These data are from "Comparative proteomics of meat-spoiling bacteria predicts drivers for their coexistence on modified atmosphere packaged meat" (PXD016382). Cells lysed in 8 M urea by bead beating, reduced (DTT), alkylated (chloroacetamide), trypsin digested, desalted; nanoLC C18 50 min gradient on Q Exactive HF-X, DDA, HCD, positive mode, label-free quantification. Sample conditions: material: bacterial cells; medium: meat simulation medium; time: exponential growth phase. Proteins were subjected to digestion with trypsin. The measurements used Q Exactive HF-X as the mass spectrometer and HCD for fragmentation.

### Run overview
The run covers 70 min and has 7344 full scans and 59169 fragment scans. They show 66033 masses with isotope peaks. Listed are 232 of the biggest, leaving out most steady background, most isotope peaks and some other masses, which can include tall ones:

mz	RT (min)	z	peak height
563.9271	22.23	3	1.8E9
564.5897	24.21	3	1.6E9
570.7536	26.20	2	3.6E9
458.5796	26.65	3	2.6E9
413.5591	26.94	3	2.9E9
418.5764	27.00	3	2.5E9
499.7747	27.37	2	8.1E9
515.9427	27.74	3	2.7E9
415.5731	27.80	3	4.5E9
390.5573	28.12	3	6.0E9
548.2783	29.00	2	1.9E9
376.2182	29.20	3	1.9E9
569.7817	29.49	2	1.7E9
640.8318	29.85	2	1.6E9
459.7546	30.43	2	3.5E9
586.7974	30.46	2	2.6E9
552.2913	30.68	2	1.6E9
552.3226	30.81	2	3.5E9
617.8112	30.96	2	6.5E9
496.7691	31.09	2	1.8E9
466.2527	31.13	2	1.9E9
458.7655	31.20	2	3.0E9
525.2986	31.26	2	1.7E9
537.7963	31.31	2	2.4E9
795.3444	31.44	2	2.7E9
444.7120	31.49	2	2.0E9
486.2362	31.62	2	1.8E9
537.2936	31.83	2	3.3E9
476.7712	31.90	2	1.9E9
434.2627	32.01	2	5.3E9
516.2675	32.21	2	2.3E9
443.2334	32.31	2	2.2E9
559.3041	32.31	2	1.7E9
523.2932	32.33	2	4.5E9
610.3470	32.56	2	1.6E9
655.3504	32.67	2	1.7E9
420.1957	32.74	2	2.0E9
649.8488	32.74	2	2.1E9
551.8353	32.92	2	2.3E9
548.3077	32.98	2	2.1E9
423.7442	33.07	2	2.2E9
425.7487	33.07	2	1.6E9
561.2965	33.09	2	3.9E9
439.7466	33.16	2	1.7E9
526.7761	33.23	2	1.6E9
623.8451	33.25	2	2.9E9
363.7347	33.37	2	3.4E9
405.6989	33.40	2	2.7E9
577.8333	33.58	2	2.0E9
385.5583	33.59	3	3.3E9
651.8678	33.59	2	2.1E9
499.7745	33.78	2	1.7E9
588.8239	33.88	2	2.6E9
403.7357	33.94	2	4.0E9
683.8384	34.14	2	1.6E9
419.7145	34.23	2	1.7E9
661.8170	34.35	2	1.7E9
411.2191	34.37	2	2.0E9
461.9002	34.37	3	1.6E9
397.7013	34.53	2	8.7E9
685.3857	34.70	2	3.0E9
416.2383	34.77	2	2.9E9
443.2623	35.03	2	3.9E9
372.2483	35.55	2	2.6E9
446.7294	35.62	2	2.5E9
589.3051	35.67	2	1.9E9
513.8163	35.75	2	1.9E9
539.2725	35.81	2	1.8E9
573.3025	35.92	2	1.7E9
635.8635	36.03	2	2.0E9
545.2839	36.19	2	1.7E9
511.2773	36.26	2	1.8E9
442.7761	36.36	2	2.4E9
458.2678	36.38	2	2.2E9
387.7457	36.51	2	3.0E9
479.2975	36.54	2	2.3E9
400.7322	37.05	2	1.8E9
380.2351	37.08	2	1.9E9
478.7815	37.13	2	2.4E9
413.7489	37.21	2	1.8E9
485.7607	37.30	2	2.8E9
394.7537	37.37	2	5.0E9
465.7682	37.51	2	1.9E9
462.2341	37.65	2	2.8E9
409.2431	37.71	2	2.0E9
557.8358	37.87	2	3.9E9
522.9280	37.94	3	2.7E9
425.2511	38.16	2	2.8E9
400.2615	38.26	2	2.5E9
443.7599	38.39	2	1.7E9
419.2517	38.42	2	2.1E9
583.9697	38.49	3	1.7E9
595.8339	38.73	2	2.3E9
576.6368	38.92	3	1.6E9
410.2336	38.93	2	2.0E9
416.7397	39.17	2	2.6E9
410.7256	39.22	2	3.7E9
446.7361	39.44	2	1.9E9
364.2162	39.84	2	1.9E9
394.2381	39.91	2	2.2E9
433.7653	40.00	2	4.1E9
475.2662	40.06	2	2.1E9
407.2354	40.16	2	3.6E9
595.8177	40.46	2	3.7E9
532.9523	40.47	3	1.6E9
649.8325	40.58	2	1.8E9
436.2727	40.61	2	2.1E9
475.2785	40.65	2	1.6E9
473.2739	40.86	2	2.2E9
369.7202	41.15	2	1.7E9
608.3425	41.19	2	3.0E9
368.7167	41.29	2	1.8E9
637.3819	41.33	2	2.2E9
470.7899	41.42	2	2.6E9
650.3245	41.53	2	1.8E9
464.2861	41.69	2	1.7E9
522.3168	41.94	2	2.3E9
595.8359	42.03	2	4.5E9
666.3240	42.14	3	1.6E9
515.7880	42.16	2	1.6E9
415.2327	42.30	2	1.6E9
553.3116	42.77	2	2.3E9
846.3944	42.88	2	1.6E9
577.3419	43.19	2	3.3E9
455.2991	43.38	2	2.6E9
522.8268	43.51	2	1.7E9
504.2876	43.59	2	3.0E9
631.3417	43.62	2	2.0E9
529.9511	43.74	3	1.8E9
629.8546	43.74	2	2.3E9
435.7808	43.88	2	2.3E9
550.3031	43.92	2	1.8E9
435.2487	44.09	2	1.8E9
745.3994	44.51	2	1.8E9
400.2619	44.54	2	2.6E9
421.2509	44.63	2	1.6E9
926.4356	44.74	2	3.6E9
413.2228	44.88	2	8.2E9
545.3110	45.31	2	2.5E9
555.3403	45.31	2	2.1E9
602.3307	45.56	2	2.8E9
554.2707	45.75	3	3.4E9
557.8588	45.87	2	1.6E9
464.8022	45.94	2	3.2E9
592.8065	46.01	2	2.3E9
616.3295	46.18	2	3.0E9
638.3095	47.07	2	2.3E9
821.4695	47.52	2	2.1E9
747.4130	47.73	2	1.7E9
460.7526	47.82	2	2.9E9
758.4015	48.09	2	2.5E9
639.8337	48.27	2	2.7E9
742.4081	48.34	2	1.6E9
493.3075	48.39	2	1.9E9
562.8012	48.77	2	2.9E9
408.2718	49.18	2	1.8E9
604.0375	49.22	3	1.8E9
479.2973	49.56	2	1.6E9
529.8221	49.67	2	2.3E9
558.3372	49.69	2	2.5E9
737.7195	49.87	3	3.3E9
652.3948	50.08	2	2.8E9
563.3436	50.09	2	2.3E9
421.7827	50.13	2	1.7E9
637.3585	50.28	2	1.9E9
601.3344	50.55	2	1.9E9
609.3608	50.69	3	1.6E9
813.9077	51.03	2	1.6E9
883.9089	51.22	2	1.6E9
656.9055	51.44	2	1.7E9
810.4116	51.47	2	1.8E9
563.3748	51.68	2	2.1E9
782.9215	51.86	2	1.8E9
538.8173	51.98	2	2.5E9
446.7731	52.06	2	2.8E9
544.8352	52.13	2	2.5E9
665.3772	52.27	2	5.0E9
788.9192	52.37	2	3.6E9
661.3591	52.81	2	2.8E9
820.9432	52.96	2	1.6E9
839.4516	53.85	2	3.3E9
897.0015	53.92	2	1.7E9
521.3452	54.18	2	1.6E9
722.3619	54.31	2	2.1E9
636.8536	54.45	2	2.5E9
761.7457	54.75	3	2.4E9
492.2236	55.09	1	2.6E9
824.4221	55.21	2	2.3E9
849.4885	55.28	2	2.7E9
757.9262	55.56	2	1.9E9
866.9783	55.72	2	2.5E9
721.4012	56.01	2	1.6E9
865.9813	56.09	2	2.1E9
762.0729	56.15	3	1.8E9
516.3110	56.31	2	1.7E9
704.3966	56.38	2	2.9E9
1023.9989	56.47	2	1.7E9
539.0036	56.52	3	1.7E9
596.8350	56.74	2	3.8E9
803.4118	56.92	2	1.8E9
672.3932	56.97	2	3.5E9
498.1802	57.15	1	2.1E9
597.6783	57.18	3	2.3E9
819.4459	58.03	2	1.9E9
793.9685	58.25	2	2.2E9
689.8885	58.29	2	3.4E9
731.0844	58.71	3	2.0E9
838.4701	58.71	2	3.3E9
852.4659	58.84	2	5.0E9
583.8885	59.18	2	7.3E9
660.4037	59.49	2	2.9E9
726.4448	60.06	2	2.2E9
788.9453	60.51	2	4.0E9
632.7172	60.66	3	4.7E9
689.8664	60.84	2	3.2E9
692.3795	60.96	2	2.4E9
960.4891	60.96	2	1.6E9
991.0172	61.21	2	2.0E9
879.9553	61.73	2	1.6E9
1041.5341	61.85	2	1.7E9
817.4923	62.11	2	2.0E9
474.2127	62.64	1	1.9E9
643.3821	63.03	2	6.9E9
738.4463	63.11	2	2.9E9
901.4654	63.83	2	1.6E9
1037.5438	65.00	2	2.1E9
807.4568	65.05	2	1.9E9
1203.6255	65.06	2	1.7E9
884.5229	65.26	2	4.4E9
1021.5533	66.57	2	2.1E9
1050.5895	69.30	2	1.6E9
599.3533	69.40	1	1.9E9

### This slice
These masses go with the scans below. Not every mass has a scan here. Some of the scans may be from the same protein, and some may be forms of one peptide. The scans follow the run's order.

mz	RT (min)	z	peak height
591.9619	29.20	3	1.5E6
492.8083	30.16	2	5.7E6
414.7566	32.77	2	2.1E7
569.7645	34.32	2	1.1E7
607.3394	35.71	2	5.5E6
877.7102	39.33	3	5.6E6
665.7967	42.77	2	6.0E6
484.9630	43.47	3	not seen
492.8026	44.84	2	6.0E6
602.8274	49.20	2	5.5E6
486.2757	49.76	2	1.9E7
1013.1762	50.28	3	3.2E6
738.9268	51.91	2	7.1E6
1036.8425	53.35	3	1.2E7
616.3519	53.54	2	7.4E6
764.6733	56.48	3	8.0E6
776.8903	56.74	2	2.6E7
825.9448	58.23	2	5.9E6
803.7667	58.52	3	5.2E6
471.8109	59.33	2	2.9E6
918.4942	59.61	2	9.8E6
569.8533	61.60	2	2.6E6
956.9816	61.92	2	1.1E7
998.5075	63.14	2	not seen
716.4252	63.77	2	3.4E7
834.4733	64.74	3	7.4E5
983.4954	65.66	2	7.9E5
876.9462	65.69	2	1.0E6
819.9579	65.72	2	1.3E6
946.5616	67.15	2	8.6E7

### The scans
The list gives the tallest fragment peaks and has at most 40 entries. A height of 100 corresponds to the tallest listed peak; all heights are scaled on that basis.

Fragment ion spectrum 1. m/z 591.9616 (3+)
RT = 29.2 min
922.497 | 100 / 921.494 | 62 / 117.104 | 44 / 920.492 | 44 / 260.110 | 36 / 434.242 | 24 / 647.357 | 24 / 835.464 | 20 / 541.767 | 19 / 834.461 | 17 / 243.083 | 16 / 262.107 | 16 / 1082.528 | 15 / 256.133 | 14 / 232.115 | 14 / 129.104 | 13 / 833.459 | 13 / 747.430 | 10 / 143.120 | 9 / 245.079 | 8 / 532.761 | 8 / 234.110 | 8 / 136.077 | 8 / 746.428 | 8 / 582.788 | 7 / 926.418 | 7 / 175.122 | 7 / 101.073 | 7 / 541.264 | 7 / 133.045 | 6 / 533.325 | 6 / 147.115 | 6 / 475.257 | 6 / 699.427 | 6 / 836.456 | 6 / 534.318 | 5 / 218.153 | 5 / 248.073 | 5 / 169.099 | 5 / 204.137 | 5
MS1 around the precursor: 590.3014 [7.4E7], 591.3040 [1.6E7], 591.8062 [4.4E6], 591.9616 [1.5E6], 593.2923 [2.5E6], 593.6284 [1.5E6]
Explained peaks: no ion series assigned
Top candidate: unassigned

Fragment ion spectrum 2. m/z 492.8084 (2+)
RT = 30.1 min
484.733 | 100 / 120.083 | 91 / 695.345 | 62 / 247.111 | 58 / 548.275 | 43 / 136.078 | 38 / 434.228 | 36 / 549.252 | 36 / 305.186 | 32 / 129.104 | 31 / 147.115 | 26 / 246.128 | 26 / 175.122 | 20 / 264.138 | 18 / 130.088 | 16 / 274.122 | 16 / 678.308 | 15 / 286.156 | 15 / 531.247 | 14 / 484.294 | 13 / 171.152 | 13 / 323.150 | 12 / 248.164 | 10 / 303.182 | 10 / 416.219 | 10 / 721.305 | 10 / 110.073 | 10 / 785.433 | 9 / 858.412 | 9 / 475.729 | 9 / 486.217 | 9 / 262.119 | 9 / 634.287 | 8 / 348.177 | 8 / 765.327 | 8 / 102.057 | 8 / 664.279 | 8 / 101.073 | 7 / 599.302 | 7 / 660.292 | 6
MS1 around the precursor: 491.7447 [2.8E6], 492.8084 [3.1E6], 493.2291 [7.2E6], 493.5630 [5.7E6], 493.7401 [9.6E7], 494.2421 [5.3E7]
Explained peaks:
175.122,y1
286.156,y2-NH3
303.182,y2
484.294,prec-NH3^2
Top candidate: RILEVAQR
Probability: 90%
Protein: Replicative DNA helicase (dnaC, A0A1D2LGJ3)

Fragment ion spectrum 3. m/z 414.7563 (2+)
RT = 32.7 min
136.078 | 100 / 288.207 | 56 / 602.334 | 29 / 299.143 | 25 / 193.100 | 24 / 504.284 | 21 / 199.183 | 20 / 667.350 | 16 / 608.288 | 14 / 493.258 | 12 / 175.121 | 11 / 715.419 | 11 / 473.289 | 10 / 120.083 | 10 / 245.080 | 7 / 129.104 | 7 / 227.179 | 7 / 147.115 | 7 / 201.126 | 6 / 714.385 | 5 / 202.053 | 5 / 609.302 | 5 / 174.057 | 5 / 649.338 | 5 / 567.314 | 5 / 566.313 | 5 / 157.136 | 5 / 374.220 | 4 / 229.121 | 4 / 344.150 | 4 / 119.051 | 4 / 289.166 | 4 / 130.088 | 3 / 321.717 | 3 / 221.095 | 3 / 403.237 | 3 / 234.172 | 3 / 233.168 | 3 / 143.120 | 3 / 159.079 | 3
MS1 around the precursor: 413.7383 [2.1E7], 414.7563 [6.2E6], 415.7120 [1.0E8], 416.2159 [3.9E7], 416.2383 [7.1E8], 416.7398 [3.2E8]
Explained peaks:
175.121,y1
199.183,a2
227.179,b2
374.220,y3
473.289,y4
602.334,y5
715.419,y6
Top candidate: ILEVAQR
Probability: 99%
Protein: Replicative DNA helicase (dnaC, A0A1D2LGJ3)

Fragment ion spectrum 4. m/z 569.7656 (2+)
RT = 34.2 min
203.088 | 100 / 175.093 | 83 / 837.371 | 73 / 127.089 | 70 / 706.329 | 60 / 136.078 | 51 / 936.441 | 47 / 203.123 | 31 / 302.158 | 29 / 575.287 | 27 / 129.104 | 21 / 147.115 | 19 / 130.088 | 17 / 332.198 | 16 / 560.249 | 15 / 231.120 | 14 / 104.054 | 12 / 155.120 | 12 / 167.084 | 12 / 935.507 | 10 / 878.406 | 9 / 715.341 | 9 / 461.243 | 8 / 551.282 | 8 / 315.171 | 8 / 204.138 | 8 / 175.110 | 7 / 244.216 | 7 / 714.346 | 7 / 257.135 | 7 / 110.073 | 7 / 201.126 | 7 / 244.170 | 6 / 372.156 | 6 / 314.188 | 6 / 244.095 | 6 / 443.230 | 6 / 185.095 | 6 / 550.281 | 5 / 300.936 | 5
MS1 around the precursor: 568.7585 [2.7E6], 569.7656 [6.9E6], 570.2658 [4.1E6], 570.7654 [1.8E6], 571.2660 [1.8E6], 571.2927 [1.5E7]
Explained peaks:
104.054,immonium M
129.104,y1-H2O
130.088,y1-NH3
147.115,y1
175.093,a2
203.088,b2
203.123,int. MV-CO
204.138,y2
231.120,int. MV
244.095,int. NE
302.158,b3
314.188,y3-H2O
315.171,y3-NH3
332.198,y3
372.156,int. NEQ
443.230,y4-H2O
461.243,y4
575.287,y5
706.329,y6
837.371,y7
936.441,y8
Top candidate: AMVMMNEQGK
Probability: 99%
Protein: Replicative DNA helicase (dnaC, A0A1D2LGJ3)

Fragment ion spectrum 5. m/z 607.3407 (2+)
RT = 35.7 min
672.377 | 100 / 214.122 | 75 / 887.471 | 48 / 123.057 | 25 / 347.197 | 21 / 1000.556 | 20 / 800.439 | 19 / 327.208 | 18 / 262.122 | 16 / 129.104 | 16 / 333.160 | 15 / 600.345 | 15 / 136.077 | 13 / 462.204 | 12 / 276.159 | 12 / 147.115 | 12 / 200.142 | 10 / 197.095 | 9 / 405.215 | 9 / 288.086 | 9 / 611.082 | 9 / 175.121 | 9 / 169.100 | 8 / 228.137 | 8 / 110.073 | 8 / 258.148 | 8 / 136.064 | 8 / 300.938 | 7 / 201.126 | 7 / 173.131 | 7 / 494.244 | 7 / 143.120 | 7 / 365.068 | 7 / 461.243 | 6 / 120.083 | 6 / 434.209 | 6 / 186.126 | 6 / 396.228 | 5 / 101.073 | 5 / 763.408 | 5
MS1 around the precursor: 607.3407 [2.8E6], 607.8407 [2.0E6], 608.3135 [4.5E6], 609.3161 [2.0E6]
Explained peaks:
101.073,immonium Q
169.100,int. PA
173.131,int. LS-CO
175.121,y1
186.126,a2
197.095,b2-NH3
200.142,int. NL-CO
201.126,int. LS
214.122,b2
228.137,int. NL
327.208,b3
396.228,b4-H2O
405.215,y3
672.377,y6
800.439,y7
887.471,y8
1000.556,y9
Top candidate: VNLSQPAVTER
Probability: 99%
Protein: Lrp/AsnC family transcriptional regulator (CNY62_03575, A0A1D2L2M8)

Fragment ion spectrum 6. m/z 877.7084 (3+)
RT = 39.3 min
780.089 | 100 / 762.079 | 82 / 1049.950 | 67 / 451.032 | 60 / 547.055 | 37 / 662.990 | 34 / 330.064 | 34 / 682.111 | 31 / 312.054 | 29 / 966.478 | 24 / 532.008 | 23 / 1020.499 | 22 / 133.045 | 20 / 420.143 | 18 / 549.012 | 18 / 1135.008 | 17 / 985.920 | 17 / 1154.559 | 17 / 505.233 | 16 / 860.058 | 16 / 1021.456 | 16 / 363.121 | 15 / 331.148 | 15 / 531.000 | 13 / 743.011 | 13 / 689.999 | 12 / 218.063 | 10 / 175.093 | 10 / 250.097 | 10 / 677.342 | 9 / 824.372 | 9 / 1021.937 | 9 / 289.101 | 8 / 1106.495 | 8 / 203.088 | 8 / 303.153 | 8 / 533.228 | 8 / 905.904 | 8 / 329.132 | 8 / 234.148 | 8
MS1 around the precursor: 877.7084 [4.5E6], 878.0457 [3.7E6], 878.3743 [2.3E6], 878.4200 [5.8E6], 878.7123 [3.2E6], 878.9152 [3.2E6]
Explained peaks:
133.045,immonium C(cam)
175.093,a2
203.088,b2
234.148,y2
289.101,int. AC(+57.02)G
331.148,int. C(+57.02)GI
363.121,b3
420.143,b4
505.233,a5
533.228,b5
824.372,y15^2
905.904,y16^2
985.920,y17^2
1020.499,y10
1049.950,y19^2
1106.495,y20^2
1135.008,y21^2
Top candidate: MAC(+57.02)GIGAC(+57.02)YAC(+57.02)VC(+57.02)HPTTGEETASK
Probability: 90%
Protein: Dihydroorotate dehydrogenase B (NAD(+)), electron transfer subunit (pyrK, A0A1D2LXU4)

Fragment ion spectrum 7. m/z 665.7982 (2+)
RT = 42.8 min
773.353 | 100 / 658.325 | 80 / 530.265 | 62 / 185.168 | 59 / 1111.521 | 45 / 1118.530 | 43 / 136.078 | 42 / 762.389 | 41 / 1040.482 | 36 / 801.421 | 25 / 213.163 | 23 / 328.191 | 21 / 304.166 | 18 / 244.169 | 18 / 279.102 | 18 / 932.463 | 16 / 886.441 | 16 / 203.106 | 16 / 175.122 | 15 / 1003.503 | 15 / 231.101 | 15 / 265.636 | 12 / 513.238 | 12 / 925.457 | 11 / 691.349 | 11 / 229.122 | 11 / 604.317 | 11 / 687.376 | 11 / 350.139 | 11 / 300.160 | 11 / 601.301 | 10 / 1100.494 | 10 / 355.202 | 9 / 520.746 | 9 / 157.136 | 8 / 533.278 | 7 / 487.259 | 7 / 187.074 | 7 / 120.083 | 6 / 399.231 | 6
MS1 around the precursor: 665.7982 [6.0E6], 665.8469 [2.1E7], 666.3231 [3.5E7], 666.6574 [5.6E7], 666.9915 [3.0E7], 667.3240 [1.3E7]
Explained peaks:
120.083,immonium F
203.106,a2
231.101,b2
1100.494,y9
Top candidate: TEFDC(+57.02)VMTEAK
Probability: 60%
Protein: Carbonic anhydrase (BTBSAS_10144, A0A1D2KNE6), if the peptide is right

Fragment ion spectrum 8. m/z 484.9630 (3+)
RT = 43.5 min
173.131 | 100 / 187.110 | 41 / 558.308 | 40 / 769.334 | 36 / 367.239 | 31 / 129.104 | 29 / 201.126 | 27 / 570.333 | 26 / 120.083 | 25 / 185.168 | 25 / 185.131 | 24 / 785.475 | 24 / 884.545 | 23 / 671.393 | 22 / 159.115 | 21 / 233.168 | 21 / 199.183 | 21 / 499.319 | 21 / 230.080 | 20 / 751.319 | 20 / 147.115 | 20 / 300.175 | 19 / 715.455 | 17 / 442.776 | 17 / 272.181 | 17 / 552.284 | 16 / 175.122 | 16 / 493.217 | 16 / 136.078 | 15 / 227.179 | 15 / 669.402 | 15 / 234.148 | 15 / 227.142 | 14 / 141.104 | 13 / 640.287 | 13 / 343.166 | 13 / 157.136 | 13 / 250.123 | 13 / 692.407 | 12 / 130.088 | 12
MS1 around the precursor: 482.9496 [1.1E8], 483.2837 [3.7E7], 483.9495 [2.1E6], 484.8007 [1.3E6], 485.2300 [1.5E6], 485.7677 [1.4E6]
Explained peaks:
129.104,y1-H2O
130.088,y1-NH3
147.115,y1
187.110,y2-NH3
230.080,b2
343.166,b3
442.776,y9^2
499.319,y10^2
785.475,y8
884.545,y9
Top candidate: NDLIIVAARPSVGK
Probability: 90%
Protein: Replicative DNA helicase (dnaC, A0A1D2LGJ3)

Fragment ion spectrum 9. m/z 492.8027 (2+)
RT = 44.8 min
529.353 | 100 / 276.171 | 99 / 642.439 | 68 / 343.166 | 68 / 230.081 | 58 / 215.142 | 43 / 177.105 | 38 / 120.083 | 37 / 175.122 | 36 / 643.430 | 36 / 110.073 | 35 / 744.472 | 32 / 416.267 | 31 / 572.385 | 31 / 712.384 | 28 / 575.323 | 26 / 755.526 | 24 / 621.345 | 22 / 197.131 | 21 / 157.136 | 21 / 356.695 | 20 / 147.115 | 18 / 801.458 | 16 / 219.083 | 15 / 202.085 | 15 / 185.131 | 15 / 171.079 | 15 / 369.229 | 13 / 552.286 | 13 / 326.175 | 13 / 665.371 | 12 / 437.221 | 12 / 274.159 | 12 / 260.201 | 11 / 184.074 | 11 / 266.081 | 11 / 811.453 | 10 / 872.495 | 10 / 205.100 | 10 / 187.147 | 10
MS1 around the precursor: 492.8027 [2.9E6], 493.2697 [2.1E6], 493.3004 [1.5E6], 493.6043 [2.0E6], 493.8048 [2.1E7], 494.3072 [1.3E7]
Against scan 8, the neutral mass is about 468.28 Da lighter. Shared peaks include that scan's b2 and b3. Moved by the same mass: that scan's y9 to 416.267 (y4 here).
Explained peaks:
175.122,y1
202.085,a2
230.081,b2
343.166,b3
416.267,y4
529.353,y5
642.439,y6
755.526,y7
Top candidate: NDLIIVAAR
Probability: 99%
Protein: Replicative DNA helicase (dnaC, A0A1D2LGJ3)

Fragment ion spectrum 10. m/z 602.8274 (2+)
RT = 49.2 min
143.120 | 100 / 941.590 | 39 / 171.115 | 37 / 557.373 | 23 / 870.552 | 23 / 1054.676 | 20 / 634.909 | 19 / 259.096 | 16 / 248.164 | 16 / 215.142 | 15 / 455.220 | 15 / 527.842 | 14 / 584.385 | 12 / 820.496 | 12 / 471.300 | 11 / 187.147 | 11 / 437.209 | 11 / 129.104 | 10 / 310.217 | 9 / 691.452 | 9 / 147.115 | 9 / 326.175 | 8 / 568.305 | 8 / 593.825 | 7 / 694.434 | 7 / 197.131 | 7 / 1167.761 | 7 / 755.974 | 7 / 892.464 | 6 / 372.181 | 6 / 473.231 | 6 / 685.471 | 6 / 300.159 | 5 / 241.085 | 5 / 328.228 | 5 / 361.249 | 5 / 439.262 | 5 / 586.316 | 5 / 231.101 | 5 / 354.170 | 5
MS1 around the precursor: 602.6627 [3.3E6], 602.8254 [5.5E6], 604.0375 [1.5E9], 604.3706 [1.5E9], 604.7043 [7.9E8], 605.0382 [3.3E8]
Explained peaks:
593.825,prec-H2O^2
892.464,y8
Top candidate: QALGFDVEAVR
Probability: 60%
Protein: inorganic diphosphatase (CNY62_07405, A0A1D2K153), if the peptide is right

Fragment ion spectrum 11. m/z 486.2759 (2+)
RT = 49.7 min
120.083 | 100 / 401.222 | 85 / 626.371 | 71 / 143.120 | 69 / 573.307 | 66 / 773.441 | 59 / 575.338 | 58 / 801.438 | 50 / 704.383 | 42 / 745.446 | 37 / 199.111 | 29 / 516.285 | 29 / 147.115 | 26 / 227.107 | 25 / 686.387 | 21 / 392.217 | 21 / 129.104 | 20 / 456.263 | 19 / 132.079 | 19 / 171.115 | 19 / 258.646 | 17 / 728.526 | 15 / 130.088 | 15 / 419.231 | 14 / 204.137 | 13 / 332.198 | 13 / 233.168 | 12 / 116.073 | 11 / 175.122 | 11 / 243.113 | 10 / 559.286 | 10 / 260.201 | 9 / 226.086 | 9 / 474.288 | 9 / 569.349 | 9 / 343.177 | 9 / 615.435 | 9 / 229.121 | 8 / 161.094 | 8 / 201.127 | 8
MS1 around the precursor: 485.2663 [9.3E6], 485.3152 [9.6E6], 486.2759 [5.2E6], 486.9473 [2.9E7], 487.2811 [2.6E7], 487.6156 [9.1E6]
Explained peaks:
143.120,a2
171.115,b2
175.122,y1
392.217,y6-H2O^2
401.222,y6^2
474.288,y3
575.338,y4
704.383,y5
801.438,y6
Top candidate: GLPETWLR
Probability: 90%
Protein: Carbonic anhydrase (BTBSAS_10144, A0A1D2KNE6)
Likely also present: RGEILGFLGPSGAGK/3 at m/z 486.95, with y1 147.115, y2 204.137, y4 332.198, b3 343.177, y5 419.231, b4 456.263, y6 516.285, b5 569.349, y7 573.307, b6 626.371, b7 773.441

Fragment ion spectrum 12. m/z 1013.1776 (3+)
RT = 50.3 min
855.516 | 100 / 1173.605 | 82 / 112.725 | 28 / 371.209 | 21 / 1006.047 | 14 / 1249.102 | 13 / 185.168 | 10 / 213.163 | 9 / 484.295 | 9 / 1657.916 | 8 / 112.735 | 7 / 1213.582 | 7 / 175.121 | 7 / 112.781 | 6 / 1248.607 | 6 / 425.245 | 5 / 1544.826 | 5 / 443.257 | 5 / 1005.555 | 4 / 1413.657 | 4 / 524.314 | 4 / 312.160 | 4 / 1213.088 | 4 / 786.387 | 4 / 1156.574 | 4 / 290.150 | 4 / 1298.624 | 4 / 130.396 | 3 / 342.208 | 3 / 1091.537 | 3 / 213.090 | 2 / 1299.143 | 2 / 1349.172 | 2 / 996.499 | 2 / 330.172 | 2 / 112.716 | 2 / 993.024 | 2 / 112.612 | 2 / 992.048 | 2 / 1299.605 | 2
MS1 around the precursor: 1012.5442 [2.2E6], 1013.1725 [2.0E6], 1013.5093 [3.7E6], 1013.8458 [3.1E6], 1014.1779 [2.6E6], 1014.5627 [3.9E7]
Explained peaks:
175.121,y1
185.168,a2
213.163,b2
290.150,y2
342.208,b3
425.245,b4-H2O
443.257,b4
524.314,b5-H2O
1091.537,y19^2
1213.088,y21^2
1213.582,y21^2 isotope
1248.607,y22^2
1249.102,y22^2 isotope
Top candidate: LVETVANETNEVILVDHNEAQQSVDDR
Probability: 90%
Protein: inorganic diphosphatase (CNY62_07405, A0A1D2K153)

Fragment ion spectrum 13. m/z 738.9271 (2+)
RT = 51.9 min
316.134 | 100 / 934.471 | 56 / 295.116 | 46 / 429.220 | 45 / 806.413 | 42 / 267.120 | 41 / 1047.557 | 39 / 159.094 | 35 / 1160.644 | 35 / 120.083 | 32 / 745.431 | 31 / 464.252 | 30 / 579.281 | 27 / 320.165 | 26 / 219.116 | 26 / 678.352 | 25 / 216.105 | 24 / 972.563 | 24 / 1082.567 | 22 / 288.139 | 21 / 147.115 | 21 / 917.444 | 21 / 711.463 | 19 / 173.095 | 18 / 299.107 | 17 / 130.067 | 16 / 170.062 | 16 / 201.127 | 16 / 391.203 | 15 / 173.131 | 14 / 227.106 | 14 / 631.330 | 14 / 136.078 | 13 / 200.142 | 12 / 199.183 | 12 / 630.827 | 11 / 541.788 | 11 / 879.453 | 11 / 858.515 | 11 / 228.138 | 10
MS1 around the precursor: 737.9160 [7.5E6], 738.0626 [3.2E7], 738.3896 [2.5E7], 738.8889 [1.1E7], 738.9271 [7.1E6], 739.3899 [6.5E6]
Explained peaks:
120.083,immonium F
147.115,y1
173.095,b2
320.165,b3
391.203,b4
745.431,y7
858.515,y8
972.563,y9
Top candidate: TAFALNIAQNTAIK picked at isotope +1
Probability: 99%
Protein: Replicative DNA helicase (dnaC, A0A1D2LGJ3)

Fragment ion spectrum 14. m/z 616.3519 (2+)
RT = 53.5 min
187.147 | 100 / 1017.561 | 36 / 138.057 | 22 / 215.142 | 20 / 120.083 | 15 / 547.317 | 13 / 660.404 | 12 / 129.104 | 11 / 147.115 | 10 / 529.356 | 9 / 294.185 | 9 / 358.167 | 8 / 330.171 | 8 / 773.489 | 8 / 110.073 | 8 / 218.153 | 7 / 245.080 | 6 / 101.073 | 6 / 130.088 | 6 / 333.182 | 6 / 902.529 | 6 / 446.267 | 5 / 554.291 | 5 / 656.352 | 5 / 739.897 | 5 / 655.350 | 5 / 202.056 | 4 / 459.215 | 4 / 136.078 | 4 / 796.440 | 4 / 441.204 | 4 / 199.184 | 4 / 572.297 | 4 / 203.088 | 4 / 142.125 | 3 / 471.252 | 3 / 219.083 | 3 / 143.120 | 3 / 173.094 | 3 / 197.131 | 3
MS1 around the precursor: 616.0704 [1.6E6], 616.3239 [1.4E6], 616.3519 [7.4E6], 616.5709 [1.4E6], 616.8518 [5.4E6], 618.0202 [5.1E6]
Explained peaks:
129.104,y1-H2O
130.088,y1-NH3
147.115,y1
187.147,a2
197.131,b2-H2O
215.142,b2
218.153,y2
245.080,int. DE
330.171,b3
333.182,y3
358.167,int. IDE
441.204,b4-H2O
446.267,y4
459.215,b4
471.252,int. IDEL
547.317,y5
554.291,b5-H2O
572.297,b5
660.404,y6
773.489,y7
902.529,y8
1017.561,y9
Top candidate: TIDELITLDAK
Probability: 99%
Protein: inorganic diphosphatase (CNY62_07405, A0A1D2K153)

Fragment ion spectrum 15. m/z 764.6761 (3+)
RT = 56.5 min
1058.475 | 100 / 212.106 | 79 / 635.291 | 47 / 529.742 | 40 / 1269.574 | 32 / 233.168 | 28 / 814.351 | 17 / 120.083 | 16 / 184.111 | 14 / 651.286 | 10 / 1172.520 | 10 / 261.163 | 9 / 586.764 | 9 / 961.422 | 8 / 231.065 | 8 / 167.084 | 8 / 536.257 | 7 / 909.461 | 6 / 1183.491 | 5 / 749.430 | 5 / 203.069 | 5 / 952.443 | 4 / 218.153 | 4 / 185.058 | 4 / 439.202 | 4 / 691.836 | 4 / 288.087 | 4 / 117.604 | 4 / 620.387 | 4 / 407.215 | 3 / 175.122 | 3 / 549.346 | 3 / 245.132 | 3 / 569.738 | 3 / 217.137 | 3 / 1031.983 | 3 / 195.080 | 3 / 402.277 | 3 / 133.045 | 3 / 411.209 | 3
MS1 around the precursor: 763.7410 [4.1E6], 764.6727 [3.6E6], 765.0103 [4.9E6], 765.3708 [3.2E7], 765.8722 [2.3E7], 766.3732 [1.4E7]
Explained peaks:
120.083,immonium F
133.045,immonium C(cam)
203.069,a2
218.153,y2
231.065,b2
288.087,b3
402.277,y4
549.346,y5
620.387,y6
749.430,y7
909.461,y8
952.443,y16^2
Top candidate: DDGTGPEHWC(+57.02)DLC(+57.02)EAFAIAK
Probability: 90%
Protein: Carbonic anhydrase (BTBSAS_10144, A0A1D2KNE6)
Likely also present: FLPNPFYDETMR/2 at m/z 765.37, with y1 175.122, b2 261.163, y3 407.215, y4 536.257, y5 651.286, y6 814.351, y7 961.422, y8 1058.475, y9 1172.520, y10 1269.574

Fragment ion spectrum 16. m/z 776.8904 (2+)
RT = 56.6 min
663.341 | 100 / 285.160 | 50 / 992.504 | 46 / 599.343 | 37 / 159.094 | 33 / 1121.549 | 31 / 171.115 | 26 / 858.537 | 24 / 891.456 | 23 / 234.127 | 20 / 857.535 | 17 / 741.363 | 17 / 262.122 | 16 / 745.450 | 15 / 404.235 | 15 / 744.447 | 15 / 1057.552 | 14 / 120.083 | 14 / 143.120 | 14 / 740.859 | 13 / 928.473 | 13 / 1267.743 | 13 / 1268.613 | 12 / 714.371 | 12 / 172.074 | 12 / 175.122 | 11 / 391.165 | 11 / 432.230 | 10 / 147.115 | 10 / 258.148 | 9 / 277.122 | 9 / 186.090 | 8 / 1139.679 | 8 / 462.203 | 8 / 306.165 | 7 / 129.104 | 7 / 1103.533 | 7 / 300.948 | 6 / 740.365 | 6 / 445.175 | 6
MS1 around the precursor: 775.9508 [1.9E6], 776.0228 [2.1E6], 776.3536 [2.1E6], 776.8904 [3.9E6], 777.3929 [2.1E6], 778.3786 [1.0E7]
Explained peaks:
120.083,immonium F
143.120,a2
171.115,b2
175.122,y1
186.090,int. AN
234.127,int. NF-CO
262.122,int. NF
277.122,int. FE
285.160,b3
306.165,y2
391.165,int. NFE
404.235,a4
432.230,b4
462.203,int. ANFE
599.343,y5-CH4SO
663.341,y5
714.371,y6-CH4SO
891.456,y7
992.504,y8
1057.552,y9-CH4SO
1103.533,y9-H2O
1121.549,y9
1268.613,y10
Top candidate: VANFETLDPLM(+15.99)MR
Probability: 90%
Could also be: VANFETLDPLMM(+15.99)R 5%
Same sequence; the site is what is uncertain.
Protein: inorganic diphosphatase (CNY62_07405, A0A1D2K153)

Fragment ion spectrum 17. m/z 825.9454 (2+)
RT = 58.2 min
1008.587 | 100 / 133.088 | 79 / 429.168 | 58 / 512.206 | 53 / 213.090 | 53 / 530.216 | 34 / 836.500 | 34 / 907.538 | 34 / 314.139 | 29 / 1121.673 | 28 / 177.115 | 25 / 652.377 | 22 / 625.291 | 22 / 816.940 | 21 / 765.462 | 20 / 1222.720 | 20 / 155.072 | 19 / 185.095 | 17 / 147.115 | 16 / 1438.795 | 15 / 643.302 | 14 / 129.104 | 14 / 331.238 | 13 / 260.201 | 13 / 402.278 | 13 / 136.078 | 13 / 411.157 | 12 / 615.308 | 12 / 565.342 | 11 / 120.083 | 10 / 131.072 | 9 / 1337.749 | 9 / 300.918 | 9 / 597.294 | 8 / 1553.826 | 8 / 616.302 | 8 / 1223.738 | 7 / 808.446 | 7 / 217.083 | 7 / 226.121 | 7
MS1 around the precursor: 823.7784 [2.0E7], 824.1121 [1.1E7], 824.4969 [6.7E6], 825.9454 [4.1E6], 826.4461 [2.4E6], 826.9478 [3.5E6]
Explained peaks:
129.104,y1-H2O
136.078,immonium Y
147.115,y1
185.095,a2
213.090,b2
217.083,int. DT
260.201,y2
314.139,b3
331.238,y3
402.278,y4
411.157,b4-H2O
429.168,b4
512.206,b5-H2O
530.216,b5
565.342,y5
615.308,a6
625.291,b6-H2O
643.302,b6
652.377,y6
765.462,y7
816.940,prec-H2O^2
836.500,y8
907.538,y9
1008.587,y10
1121.673,y11
1222.720,y12
1337.749,y13
1438.795,y14
1553.826,y15
Top candidate: PDTDTITAALSYAALK
Probability: 99%
Protein: inorganic diphosphatase (CNY62_07405, A0A1D2K153)

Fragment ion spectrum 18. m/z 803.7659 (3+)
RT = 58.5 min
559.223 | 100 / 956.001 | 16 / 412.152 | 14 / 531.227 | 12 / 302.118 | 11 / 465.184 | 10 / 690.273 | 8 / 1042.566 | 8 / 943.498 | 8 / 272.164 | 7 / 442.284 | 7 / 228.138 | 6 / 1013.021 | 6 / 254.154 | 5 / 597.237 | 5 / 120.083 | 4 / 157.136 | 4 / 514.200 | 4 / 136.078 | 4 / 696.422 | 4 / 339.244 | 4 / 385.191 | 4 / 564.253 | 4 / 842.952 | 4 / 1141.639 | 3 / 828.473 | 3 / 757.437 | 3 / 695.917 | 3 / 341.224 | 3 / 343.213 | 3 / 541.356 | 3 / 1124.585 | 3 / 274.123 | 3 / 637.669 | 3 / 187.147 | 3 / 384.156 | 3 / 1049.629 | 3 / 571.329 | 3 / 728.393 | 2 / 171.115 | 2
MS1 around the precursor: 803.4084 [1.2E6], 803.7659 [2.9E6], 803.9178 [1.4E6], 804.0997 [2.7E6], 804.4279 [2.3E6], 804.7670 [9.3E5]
Explained peaks:
120.083,immonium F
136.078,immonium Y
171.115,b2
254.154,b3-H2O
272.164,b3
343.213,y3
571.329,y5
728.393,y12^2
842.952,y14^2
956.001,y16^2
1013.021,y17^2
1124.585,y9
Top candidate: LGTINPETQFALDYFKVEAPR
Probability: 90%
Protein: inorganic diphosphatase (CNY62_07405, A0A1D2K153)

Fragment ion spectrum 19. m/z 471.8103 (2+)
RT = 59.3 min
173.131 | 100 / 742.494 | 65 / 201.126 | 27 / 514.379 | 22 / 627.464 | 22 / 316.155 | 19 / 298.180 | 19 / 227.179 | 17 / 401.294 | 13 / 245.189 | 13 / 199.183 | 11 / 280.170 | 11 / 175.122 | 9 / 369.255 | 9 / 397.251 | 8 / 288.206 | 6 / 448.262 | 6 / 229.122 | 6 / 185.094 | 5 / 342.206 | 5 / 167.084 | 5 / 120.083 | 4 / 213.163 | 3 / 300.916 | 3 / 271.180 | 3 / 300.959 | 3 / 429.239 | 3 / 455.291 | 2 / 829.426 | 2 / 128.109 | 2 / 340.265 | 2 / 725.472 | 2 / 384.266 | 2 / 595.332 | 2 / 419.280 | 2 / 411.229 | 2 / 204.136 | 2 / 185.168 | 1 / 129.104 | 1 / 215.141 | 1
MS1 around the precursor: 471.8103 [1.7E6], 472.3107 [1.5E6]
Explained peaks:
173.131,a2
175.122,y1
199.183,int. LL-CO
201.126,b2
227.179,int. LL
229.122,int. LD
271.180,y2-NH3
288.206,y2
316.155,b3
340.265,int. LLL
342.206,int. LDL
384.266,y3-NH3
401.294,y3
411.229,b4-H2O
429.239,b4
455.291,int. LDLL
514.379,y4
627.464,y5
725.472,y6-NH3
742.494,y6
Top candidate: SLDLLLLR
Probability: 99%
Protein: histidine kinase (CNY62_04840, A0A1D2LPJ5)

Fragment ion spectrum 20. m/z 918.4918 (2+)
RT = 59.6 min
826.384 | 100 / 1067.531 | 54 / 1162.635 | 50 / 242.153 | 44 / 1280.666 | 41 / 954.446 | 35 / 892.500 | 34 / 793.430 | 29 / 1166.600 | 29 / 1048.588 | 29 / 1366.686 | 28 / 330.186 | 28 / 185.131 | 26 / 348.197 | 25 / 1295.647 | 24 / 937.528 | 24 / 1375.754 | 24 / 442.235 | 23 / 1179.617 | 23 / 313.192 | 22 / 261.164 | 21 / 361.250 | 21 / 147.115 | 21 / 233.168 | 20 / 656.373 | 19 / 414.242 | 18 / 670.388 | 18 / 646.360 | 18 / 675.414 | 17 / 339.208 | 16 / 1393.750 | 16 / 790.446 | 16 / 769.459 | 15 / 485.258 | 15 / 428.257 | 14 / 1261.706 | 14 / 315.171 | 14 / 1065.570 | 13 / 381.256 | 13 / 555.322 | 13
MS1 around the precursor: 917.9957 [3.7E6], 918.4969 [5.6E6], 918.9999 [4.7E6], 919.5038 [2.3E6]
Explained peaks:
185.131,b2
339.208,int. LQP
381.256,b4-H2O
485.258,y3
670.388,b7
769.459,b8
826.384,y6
954.446,y7
1067.531,y8
1166.600,y9
1295.647,y10
1366.686,y11
Top candidate: ALITAAEVLQPEDFYR
Probability: 99%
Protein: Replicative DNA helicase (dnaC, A0A1D2LGJ3)
Likely also present: GALAELTNQFDSNLTIK/2 at m/z 917.98, with y1 147.115, b3 242.153, b4 313.192, y3 361.250, b5 442.235, b6 555.322, b7 656.373, y6 675.414, y7 790.446, y9 1065.570, y10 1179.617, y11 1280.666, y12 1393.750

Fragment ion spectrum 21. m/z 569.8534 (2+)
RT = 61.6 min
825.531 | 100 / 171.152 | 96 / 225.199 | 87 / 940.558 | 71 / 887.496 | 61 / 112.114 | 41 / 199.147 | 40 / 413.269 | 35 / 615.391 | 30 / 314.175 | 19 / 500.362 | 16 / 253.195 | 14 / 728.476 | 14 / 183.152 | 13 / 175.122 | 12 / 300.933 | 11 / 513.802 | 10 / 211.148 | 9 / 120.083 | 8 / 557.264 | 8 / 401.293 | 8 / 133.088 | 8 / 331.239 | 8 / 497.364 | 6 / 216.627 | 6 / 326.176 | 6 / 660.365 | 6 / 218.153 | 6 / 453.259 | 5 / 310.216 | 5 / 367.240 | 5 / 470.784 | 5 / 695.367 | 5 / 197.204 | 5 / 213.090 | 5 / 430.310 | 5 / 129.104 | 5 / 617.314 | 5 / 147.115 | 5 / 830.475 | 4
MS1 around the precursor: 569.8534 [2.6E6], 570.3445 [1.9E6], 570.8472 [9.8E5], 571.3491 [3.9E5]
Explained peaks:
171.152,a2
175.122,y1
183.152,int. PL-CO
199.147,b2
211.148,int. PL
213.090,int. DP
314.175,b3
326.176,int. DPL
401.293,y3
413.269,y7^2
470.784,y8^2
500.362,y4
615.391,y5
728.476,y6
825.531,y7
940.558,y8
Top candidate: VVDPLDVLIR
Probability: 99%
Protein: inorganic diphosphatase (CNY62_07405, A0A1D2K153)

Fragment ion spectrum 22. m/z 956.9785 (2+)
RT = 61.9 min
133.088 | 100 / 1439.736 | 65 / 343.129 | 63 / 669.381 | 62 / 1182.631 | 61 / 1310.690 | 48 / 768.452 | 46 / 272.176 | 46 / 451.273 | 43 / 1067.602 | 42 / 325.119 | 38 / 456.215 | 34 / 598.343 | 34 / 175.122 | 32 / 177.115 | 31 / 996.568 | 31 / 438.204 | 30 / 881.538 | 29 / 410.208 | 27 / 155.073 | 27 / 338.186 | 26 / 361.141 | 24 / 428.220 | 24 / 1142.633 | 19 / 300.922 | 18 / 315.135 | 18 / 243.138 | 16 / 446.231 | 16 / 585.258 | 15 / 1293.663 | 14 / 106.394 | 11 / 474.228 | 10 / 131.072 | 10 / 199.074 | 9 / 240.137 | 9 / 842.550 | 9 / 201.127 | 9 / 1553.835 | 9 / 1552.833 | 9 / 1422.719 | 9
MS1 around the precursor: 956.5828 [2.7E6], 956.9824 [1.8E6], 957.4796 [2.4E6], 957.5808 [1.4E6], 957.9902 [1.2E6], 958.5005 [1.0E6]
Explained peaks:
175.122,y1
199.074,b2-H2O
201.127,int. SI
243.138,int. IE
315.135,int. QDA
338.186,y2
343.129,b4-H2O
361.141,b4
446.231,a5
451.273,y3
456.215,b5-H2O
474.228,b5
585.258,b6-H2O
598.343,y4
669.381,y5
768.452,y6
881.538,y7
996.568,y8
1067.602,y9
1182.631,y10
1293.663,y11-NH3
1310.690,y11
1422.719,y12-NH3
1439.736,y12
1552.833,y13
1553.835,y13 isotope
Top candidate: ESGSIEQDADIVAFLYR
Probability: 99%
Protein: Replicative DNA helicase (dnaC, A0A1D2LGJ3)

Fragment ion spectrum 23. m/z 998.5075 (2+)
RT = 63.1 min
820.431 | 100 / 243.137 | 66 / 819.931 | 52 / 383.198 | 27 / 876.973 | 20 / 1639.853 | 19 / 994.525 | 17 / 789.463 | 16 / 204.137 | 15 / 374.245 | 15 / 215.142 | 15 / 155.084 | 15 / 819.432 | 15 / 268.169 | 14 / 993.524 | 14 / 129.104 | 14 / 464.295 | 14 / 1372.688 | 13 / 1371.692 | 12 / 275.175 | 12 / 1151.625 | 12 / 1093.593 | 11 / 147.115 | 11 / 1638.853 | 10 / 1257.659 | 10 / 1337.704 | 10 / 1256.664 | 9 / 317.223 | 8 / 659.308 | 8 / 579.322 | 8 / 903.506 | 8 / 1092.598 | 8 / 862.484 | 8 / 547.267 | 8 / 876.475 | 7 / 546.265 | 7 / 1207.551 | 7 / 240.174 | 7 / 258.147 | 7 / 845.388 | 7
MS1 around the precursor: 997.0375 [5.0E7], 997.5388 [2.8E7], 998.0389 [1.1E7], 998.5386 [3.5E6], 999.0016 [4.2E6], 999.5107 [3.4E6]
Explained peaks:
129.104,y1-H2O
147.115,y1
204.137,y2
317.223,y3
464.295,y4
579.322,y5
659.308,b7
789.463,y7
845.388,b8
903.506,y8
1151.625,y10
1207.551,b11
1337.704,y11
Top candidate: DKGETGAWTFNPIDFLGK
Probability: 99%
Protein: Carbonic anhydrase (BTBSAS_10144, A0A1D2KNE6)

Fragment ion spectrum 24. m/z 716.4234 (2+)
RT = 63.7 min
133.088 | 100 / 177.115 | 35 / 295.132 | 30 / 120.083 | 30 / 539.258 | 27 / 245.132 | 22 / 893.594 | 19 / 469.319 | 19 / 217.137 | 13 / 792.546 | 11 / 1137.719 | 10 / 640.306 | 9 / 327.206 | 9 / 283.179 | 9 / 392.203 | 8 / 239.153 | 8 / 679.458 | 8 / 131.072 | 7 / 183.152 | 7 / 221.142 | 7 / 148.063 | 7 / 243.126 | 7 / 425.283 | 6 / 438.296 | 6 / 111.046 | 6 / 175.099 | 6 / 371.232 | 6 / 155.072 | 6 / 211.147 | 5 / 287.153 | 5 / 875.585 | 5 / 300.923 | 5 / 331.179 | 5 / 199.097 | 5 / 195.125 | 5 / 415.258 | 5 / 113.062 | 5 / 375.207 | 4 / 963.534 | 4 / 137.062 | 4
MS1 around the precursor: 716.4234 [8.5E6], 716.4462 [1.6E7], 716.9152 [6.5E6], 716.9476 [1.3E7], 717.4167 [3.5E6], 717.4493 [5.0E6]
Explained peaks:
120.083,immonium F
148.063,y1
239.153,b2-H2O
295.132,y2
392.203,int. PFF
425.283,int. PIIT
438.296,b8-H2O^2
469.319,b4
539.258,y4
640.306,y5
679.458,b6
792.546,b7
875.585,b8-H2O
893.594,b8
963.534,y8
1137.719,b10
Top candidate: KQIVPIITPFFE
Probability: 99%
Protein: inorganic diphosphatase (CNY62_07405, A0A1D2K153)

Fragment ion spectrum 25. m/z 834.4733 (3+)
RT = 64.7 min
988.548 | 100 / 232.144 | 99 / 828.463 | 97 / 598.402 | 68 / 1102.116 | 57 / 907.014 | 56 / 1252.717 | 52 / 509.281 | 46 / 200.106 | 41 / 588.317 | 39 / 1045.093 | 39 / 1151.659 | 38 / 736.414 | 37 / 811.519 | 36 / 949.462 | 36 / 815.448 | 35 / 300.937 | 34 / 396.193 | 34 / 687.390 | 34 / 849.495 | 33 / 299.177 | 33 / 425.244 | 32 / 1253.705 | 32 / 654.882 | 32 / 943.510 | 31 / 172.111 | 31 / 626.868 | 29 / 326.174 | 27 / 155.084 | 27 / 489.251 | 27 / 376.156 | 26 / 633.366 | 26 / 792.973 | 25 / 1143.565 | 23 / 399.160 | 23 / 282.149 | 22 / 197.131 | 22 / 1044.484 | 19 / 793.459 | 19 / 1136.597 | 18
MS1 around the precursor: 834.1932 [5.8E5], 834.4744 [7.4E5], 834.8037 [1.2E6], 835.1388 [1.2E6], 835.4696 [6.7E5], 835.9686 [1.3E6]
Explained peaks:
172.111,a2
197.131,int. PV
200.106,b2
232.144,y2
282.149,b3-NH3
299.177,b3
326.174,int. PLN(+0.98)
396.193,b4-NH3
509.281,b5-NH3
654.882,y12^2
736.414,y13^2
828.463,prec-H2O^3
849.495,y15^2
907.014,y16^2
988.548,y17^2
1045.093,y18^2
1102.116,y19^2
1151.659,y20^2
Top candidate: QAVNLYDLLYGTIRPVQPLN(+0.98)GR
Probability: 85%
Protein: Carbonic anhydrase (BTBSAS_10144, A0A1D2KNE6)

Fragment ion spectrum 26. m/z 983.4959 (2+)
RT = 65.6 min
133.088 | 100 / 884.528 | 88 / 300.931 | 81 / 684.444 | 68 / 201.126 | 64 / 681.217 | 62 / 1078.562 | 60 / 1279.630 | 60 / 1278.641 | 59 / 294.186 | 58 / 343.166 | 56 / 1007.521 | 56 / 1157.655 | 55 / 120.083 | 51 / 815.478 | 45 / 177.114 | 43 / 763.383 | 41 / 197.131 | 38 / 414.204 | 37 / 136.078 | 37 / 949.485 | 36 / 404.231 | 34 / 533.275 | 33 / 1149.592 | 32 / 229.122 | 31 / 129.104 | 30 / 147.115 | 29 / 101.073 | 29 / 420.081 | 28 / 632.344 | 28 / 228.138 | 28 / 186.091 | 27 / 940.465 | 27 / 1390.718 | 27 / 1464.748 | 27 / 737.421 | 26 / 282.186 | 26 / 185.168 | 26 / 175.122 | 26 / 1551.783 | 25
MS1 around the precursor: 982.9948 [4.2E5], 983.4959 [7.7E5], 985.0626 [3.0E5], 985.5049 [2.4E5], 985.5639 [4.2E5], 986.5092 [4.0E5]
Explained peaks: no ion series assigned
Top candidate: unidentified

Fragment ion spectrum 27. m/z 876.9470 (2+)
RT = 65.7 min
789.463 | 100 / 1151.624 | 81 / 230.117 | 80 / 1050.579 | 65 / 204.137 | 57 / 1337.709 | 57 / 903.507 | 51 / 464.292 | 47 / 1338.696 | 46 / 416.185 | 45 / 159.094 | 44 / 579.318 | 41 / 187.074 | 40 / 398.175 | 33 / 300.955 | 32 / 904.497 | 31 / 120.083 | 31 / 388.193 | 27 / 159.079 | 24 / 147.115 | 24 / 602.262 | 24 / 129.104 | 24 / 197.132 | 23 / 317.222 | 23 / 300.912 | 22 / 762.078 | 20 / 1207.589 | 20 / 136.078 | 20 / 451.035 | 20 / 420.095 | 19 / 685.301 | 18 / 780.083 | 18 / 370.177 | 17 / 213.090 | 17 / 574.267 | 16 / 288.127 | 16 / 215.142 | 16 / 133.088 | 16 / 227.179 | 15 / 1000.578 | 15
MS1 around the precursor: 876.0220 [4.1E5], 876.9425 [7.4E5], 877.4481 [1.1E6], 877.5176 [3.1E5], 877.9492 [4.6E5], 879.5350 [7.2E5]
Against scan 23, the neutral mass is about 243.12 Da lighter. Recurring here: scan 23's y2, y3, y4, y5, y7, y8, y10 and y11. Moved by the same mass: scan 23's b7 to 416.185 (b5 here), b8 to 602.262 (b6 here).
Explained peaks:
120.083,immonium F
129.104,y1-H2O
147.115,y1
159.079,a2
159.094,immonium W
187.074,b2
204.137,y2
230.117,int. TGA
288.127,b3
317.222,y3
398.175,b5-H2O
416.185,b5
464.292,y4
574.267,a6
579.318,y5
602.262,b6
685.301,b7-H2O
789.463,y7
903.507,y8
1050.579,y9
1151.624,y10
1337.709,y11
Top candidate: GETGAWTFNPIDFLGK
Probability: 99%
Protein: Carbonic anhydrase (BTBSAS_10144, A0A1D2KNE6)

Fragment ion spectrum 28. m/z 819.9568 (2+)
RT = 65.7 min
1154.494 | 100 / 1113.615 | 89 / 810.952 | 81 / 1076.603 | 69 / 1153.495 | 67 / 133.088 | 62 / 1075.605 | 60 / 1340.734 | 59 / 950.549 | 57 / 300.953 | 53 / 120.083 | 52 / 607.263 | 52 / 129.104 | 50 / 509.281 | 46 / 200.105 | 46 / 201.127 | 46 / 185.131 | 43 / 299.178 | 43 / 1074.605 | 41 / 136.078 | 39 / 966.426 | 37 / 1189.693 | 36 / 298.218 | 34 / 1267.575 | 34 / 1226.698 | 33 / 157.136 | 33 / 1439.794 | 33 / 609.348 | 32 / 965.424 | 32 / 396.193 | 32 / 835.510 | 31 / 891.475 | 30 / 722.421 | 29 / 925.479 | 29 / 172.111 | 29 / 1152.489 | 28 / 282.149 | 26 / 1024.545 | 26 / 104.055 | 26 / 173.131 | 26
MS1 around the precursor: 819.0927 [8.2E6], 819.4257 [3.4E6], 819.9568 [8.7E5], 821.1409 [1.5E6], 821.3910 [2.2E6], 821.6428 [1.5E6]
Explained peaks:
136.078,immonium Y
172.111,a2
200.105,b2
282.149,b3-NH3
299.178,b3
396.193,b4-NH3
509.281,b5-NH3
609.348,y5
722.421,y6
810.952,prec-H2O^2
835.510,y7
950.549,y8
1113.615,y9
1226.698,y10
1340.734,y11
1439.794,y12
Top candidate: QAVNLYDLLYGTIR
Probability: 99%
Protein: Carbonic anhydrase (BTBSAS_10144, A0A1D2KNE6)

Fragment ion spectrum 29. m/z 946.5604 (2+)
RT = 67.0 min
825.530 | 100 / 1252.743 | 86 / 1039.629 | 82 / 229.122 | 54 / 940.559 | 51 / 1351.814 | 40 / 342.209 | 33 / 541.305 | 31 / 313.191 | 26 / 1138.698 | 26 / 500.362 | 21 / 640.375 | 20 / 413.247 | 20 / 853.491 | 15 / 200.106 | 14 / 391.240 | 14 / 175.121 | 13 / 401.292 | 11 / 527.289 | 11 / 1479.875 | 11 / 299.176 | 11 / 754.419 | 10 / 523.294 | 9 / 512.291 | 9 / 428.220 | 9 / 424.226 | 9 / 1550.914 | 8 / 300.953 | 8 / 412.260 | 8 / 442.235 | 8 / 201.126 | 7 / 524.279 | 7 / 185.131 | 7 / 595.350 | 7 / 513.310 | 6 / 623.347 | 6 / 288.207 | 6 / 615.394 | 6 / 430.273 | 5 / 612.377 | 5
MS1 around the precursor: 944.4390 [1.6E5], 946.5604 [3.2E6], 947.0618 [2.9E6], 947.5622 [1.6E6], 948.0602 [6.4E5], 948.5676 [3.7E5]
Relative to scan 21, the neutral mass is about 753.41 Da heavier. The peaks in common include scan 21's y1, y3, y4, y5, y7 and y8.
Explained peaks:
175.121,y1
185.131,int. IA
200.106,int. AQ
201.126,a2
229.122,b2
288.207,y2
299.176,int. AQV
313.191,int. IAQ
342.209,b3
401.292,y3
412.260,int. IAQV
413.247,b4
428.220,int. NVVD
442.235,int. EIAQ
500.362,y4
513.310,a5
523.294,b5-H2O
524.279,b5-NH3
541.305,b5
612.377,a6
615.394,y5
623.347,b6-NH3
640.375,b6
754.419,b7
825.530,y7
853.491,b8
940.559,y8
1039.629,y9
1138.698,y10
1252.743,y11
1351.814,y12
1479.875,y13
1550.914,y14
Top candidate: VEIAQVNVVDPLDVLIR
Probability: 99%
Protein: inorganic diphosphatase (CNY62_07405, A0A1D2K153)

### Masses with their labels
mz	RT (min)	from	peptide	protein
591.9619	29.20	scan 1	unlabelled	-
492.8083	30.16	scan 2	RILEVAQR	dnaC
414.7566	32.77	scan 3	ILEVAQR	dnaC
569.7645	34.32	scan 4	AMVMMNEQGK	dnaC
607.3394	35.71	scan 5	VNLSQPAVTER	Lrp/AsnC family transcriptional regulator (A0A1D2L2M8)
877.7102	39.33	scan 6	MAC(+57.02)GIGAC(+57.02)YAC(+57.02)VC(+57.02)HPTTGEETASK	pyrK
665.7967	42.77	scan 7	TEFDC(+57.02)VMTEAK (uncertain)	Carbonic anhydrase (A0A1D2KNE6), if the peptide is right
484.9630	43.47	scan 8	NDLIIVAARPSVGK	dnaC
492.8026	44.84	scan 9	NDLIIVAAR	dnaC
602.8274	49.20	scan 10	QALGFDVEAVR (uncertain)	inorganic diphosphatase (A0A1D2K153), if the peptide is right
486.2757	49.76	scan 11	GLPETWLR	Carbonic anhydrase (A0A1D2KNE6)
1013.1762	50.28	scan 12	LVETVANETNEVILVDHNEAQQSVDDR	inorganic diphosphatase (A0A1D2K153)
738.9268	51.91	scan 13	TAFALNIAQNTAIK picked at isotope +1	dnaC
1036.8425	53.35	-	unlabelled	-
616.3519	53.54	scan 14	TIDELITLDAK	inorganic diphosphatase (A0A1D2K153)
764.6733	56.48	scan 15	DDGTGPEHWC(+57.02)DLC(+57.02)EAFAIAK	Carbonic anhydrase (A0A1D2KNE6)
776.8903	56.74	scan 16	VANFETLDPLM(+15.99)MR (site uncertain)	inorganic diphosphatase (A0A1D2K153)
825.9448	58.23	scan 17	PDTDTITAALSYAALK	inorganic diphosphatase (A0A1D2K153)
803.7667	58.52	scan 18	LGTINPETQFALDYFKVEAPR	inorganic diphosphatase (A0A1D2K153)
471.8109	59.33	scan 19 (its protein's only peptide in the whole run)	SLDLLLLR	histidine kinase (A0A1D2LPJ5) (rests on one peptide)
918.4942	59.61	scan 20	ALITAAEVLQPEDFYR	dnaC
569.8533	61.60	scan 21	VVDPLDVLIR	inorganic diphosphatase (A0A1D2K153)
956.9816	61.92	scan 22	ESGSIEQDADIVAFLYR	dnaC
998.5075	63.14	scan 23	DKGETGAWTFNPIDFLGK	Carbonic anhydrase (A0A1D2KNE6)
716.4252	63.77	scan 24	KQIVPIITPFFE	inorganic diphosphatase (A0A1D2K153)
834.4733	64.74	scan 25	QAVNLYDLLYGTIRPVQPLN(+0.98)GR	Carbonic anhydrase (A0A1D2KNE6)
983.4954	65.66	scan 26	unlabelled	-
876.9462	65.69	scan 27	GETGAWTFNPIDFLGK	Carbonic anhydrase (A0A1D2KNE6)
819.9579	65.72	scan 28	QAVNLYDLLYGTIR	Carbonic anhydrase (A0A1D2KNE6)
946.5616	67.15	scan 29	VEIAQVNVVDPLDVLIR	inorganic diphosphatase (A0A1D2K153)

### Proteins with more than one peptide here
- Scans 2, 3, 4, 8, 9, 13, 20 and 22: 8 peptides of Replicative DNA helicase (dnaC, A0A1D2LGJ3). These scans cover residues 28-43, 52-61, 144-151, 201-228 and 381-397 of its 454 residues.
- Scans 11, 15, 23, 25, 27 and 28: 6 peptides of Carbonic anhydrase (BTBSAS_10144, A0A1D2KNE6). These scans cover residues 13-32, 147-154, 157-174 and 210-231 of its 236 residues. Scan 7 may belong here too.
- Scans 12, 14, 16, 17, 18, 21, 24 and 29: 8 peptides of inorganic diphosphatase (CNY62_07405, A0A1D2K153). These scans cover residues 12-27, 39-86, 100-112, 195-205, 214-230 and 297-308 of its 308 residues. Scan 10 may belong here too.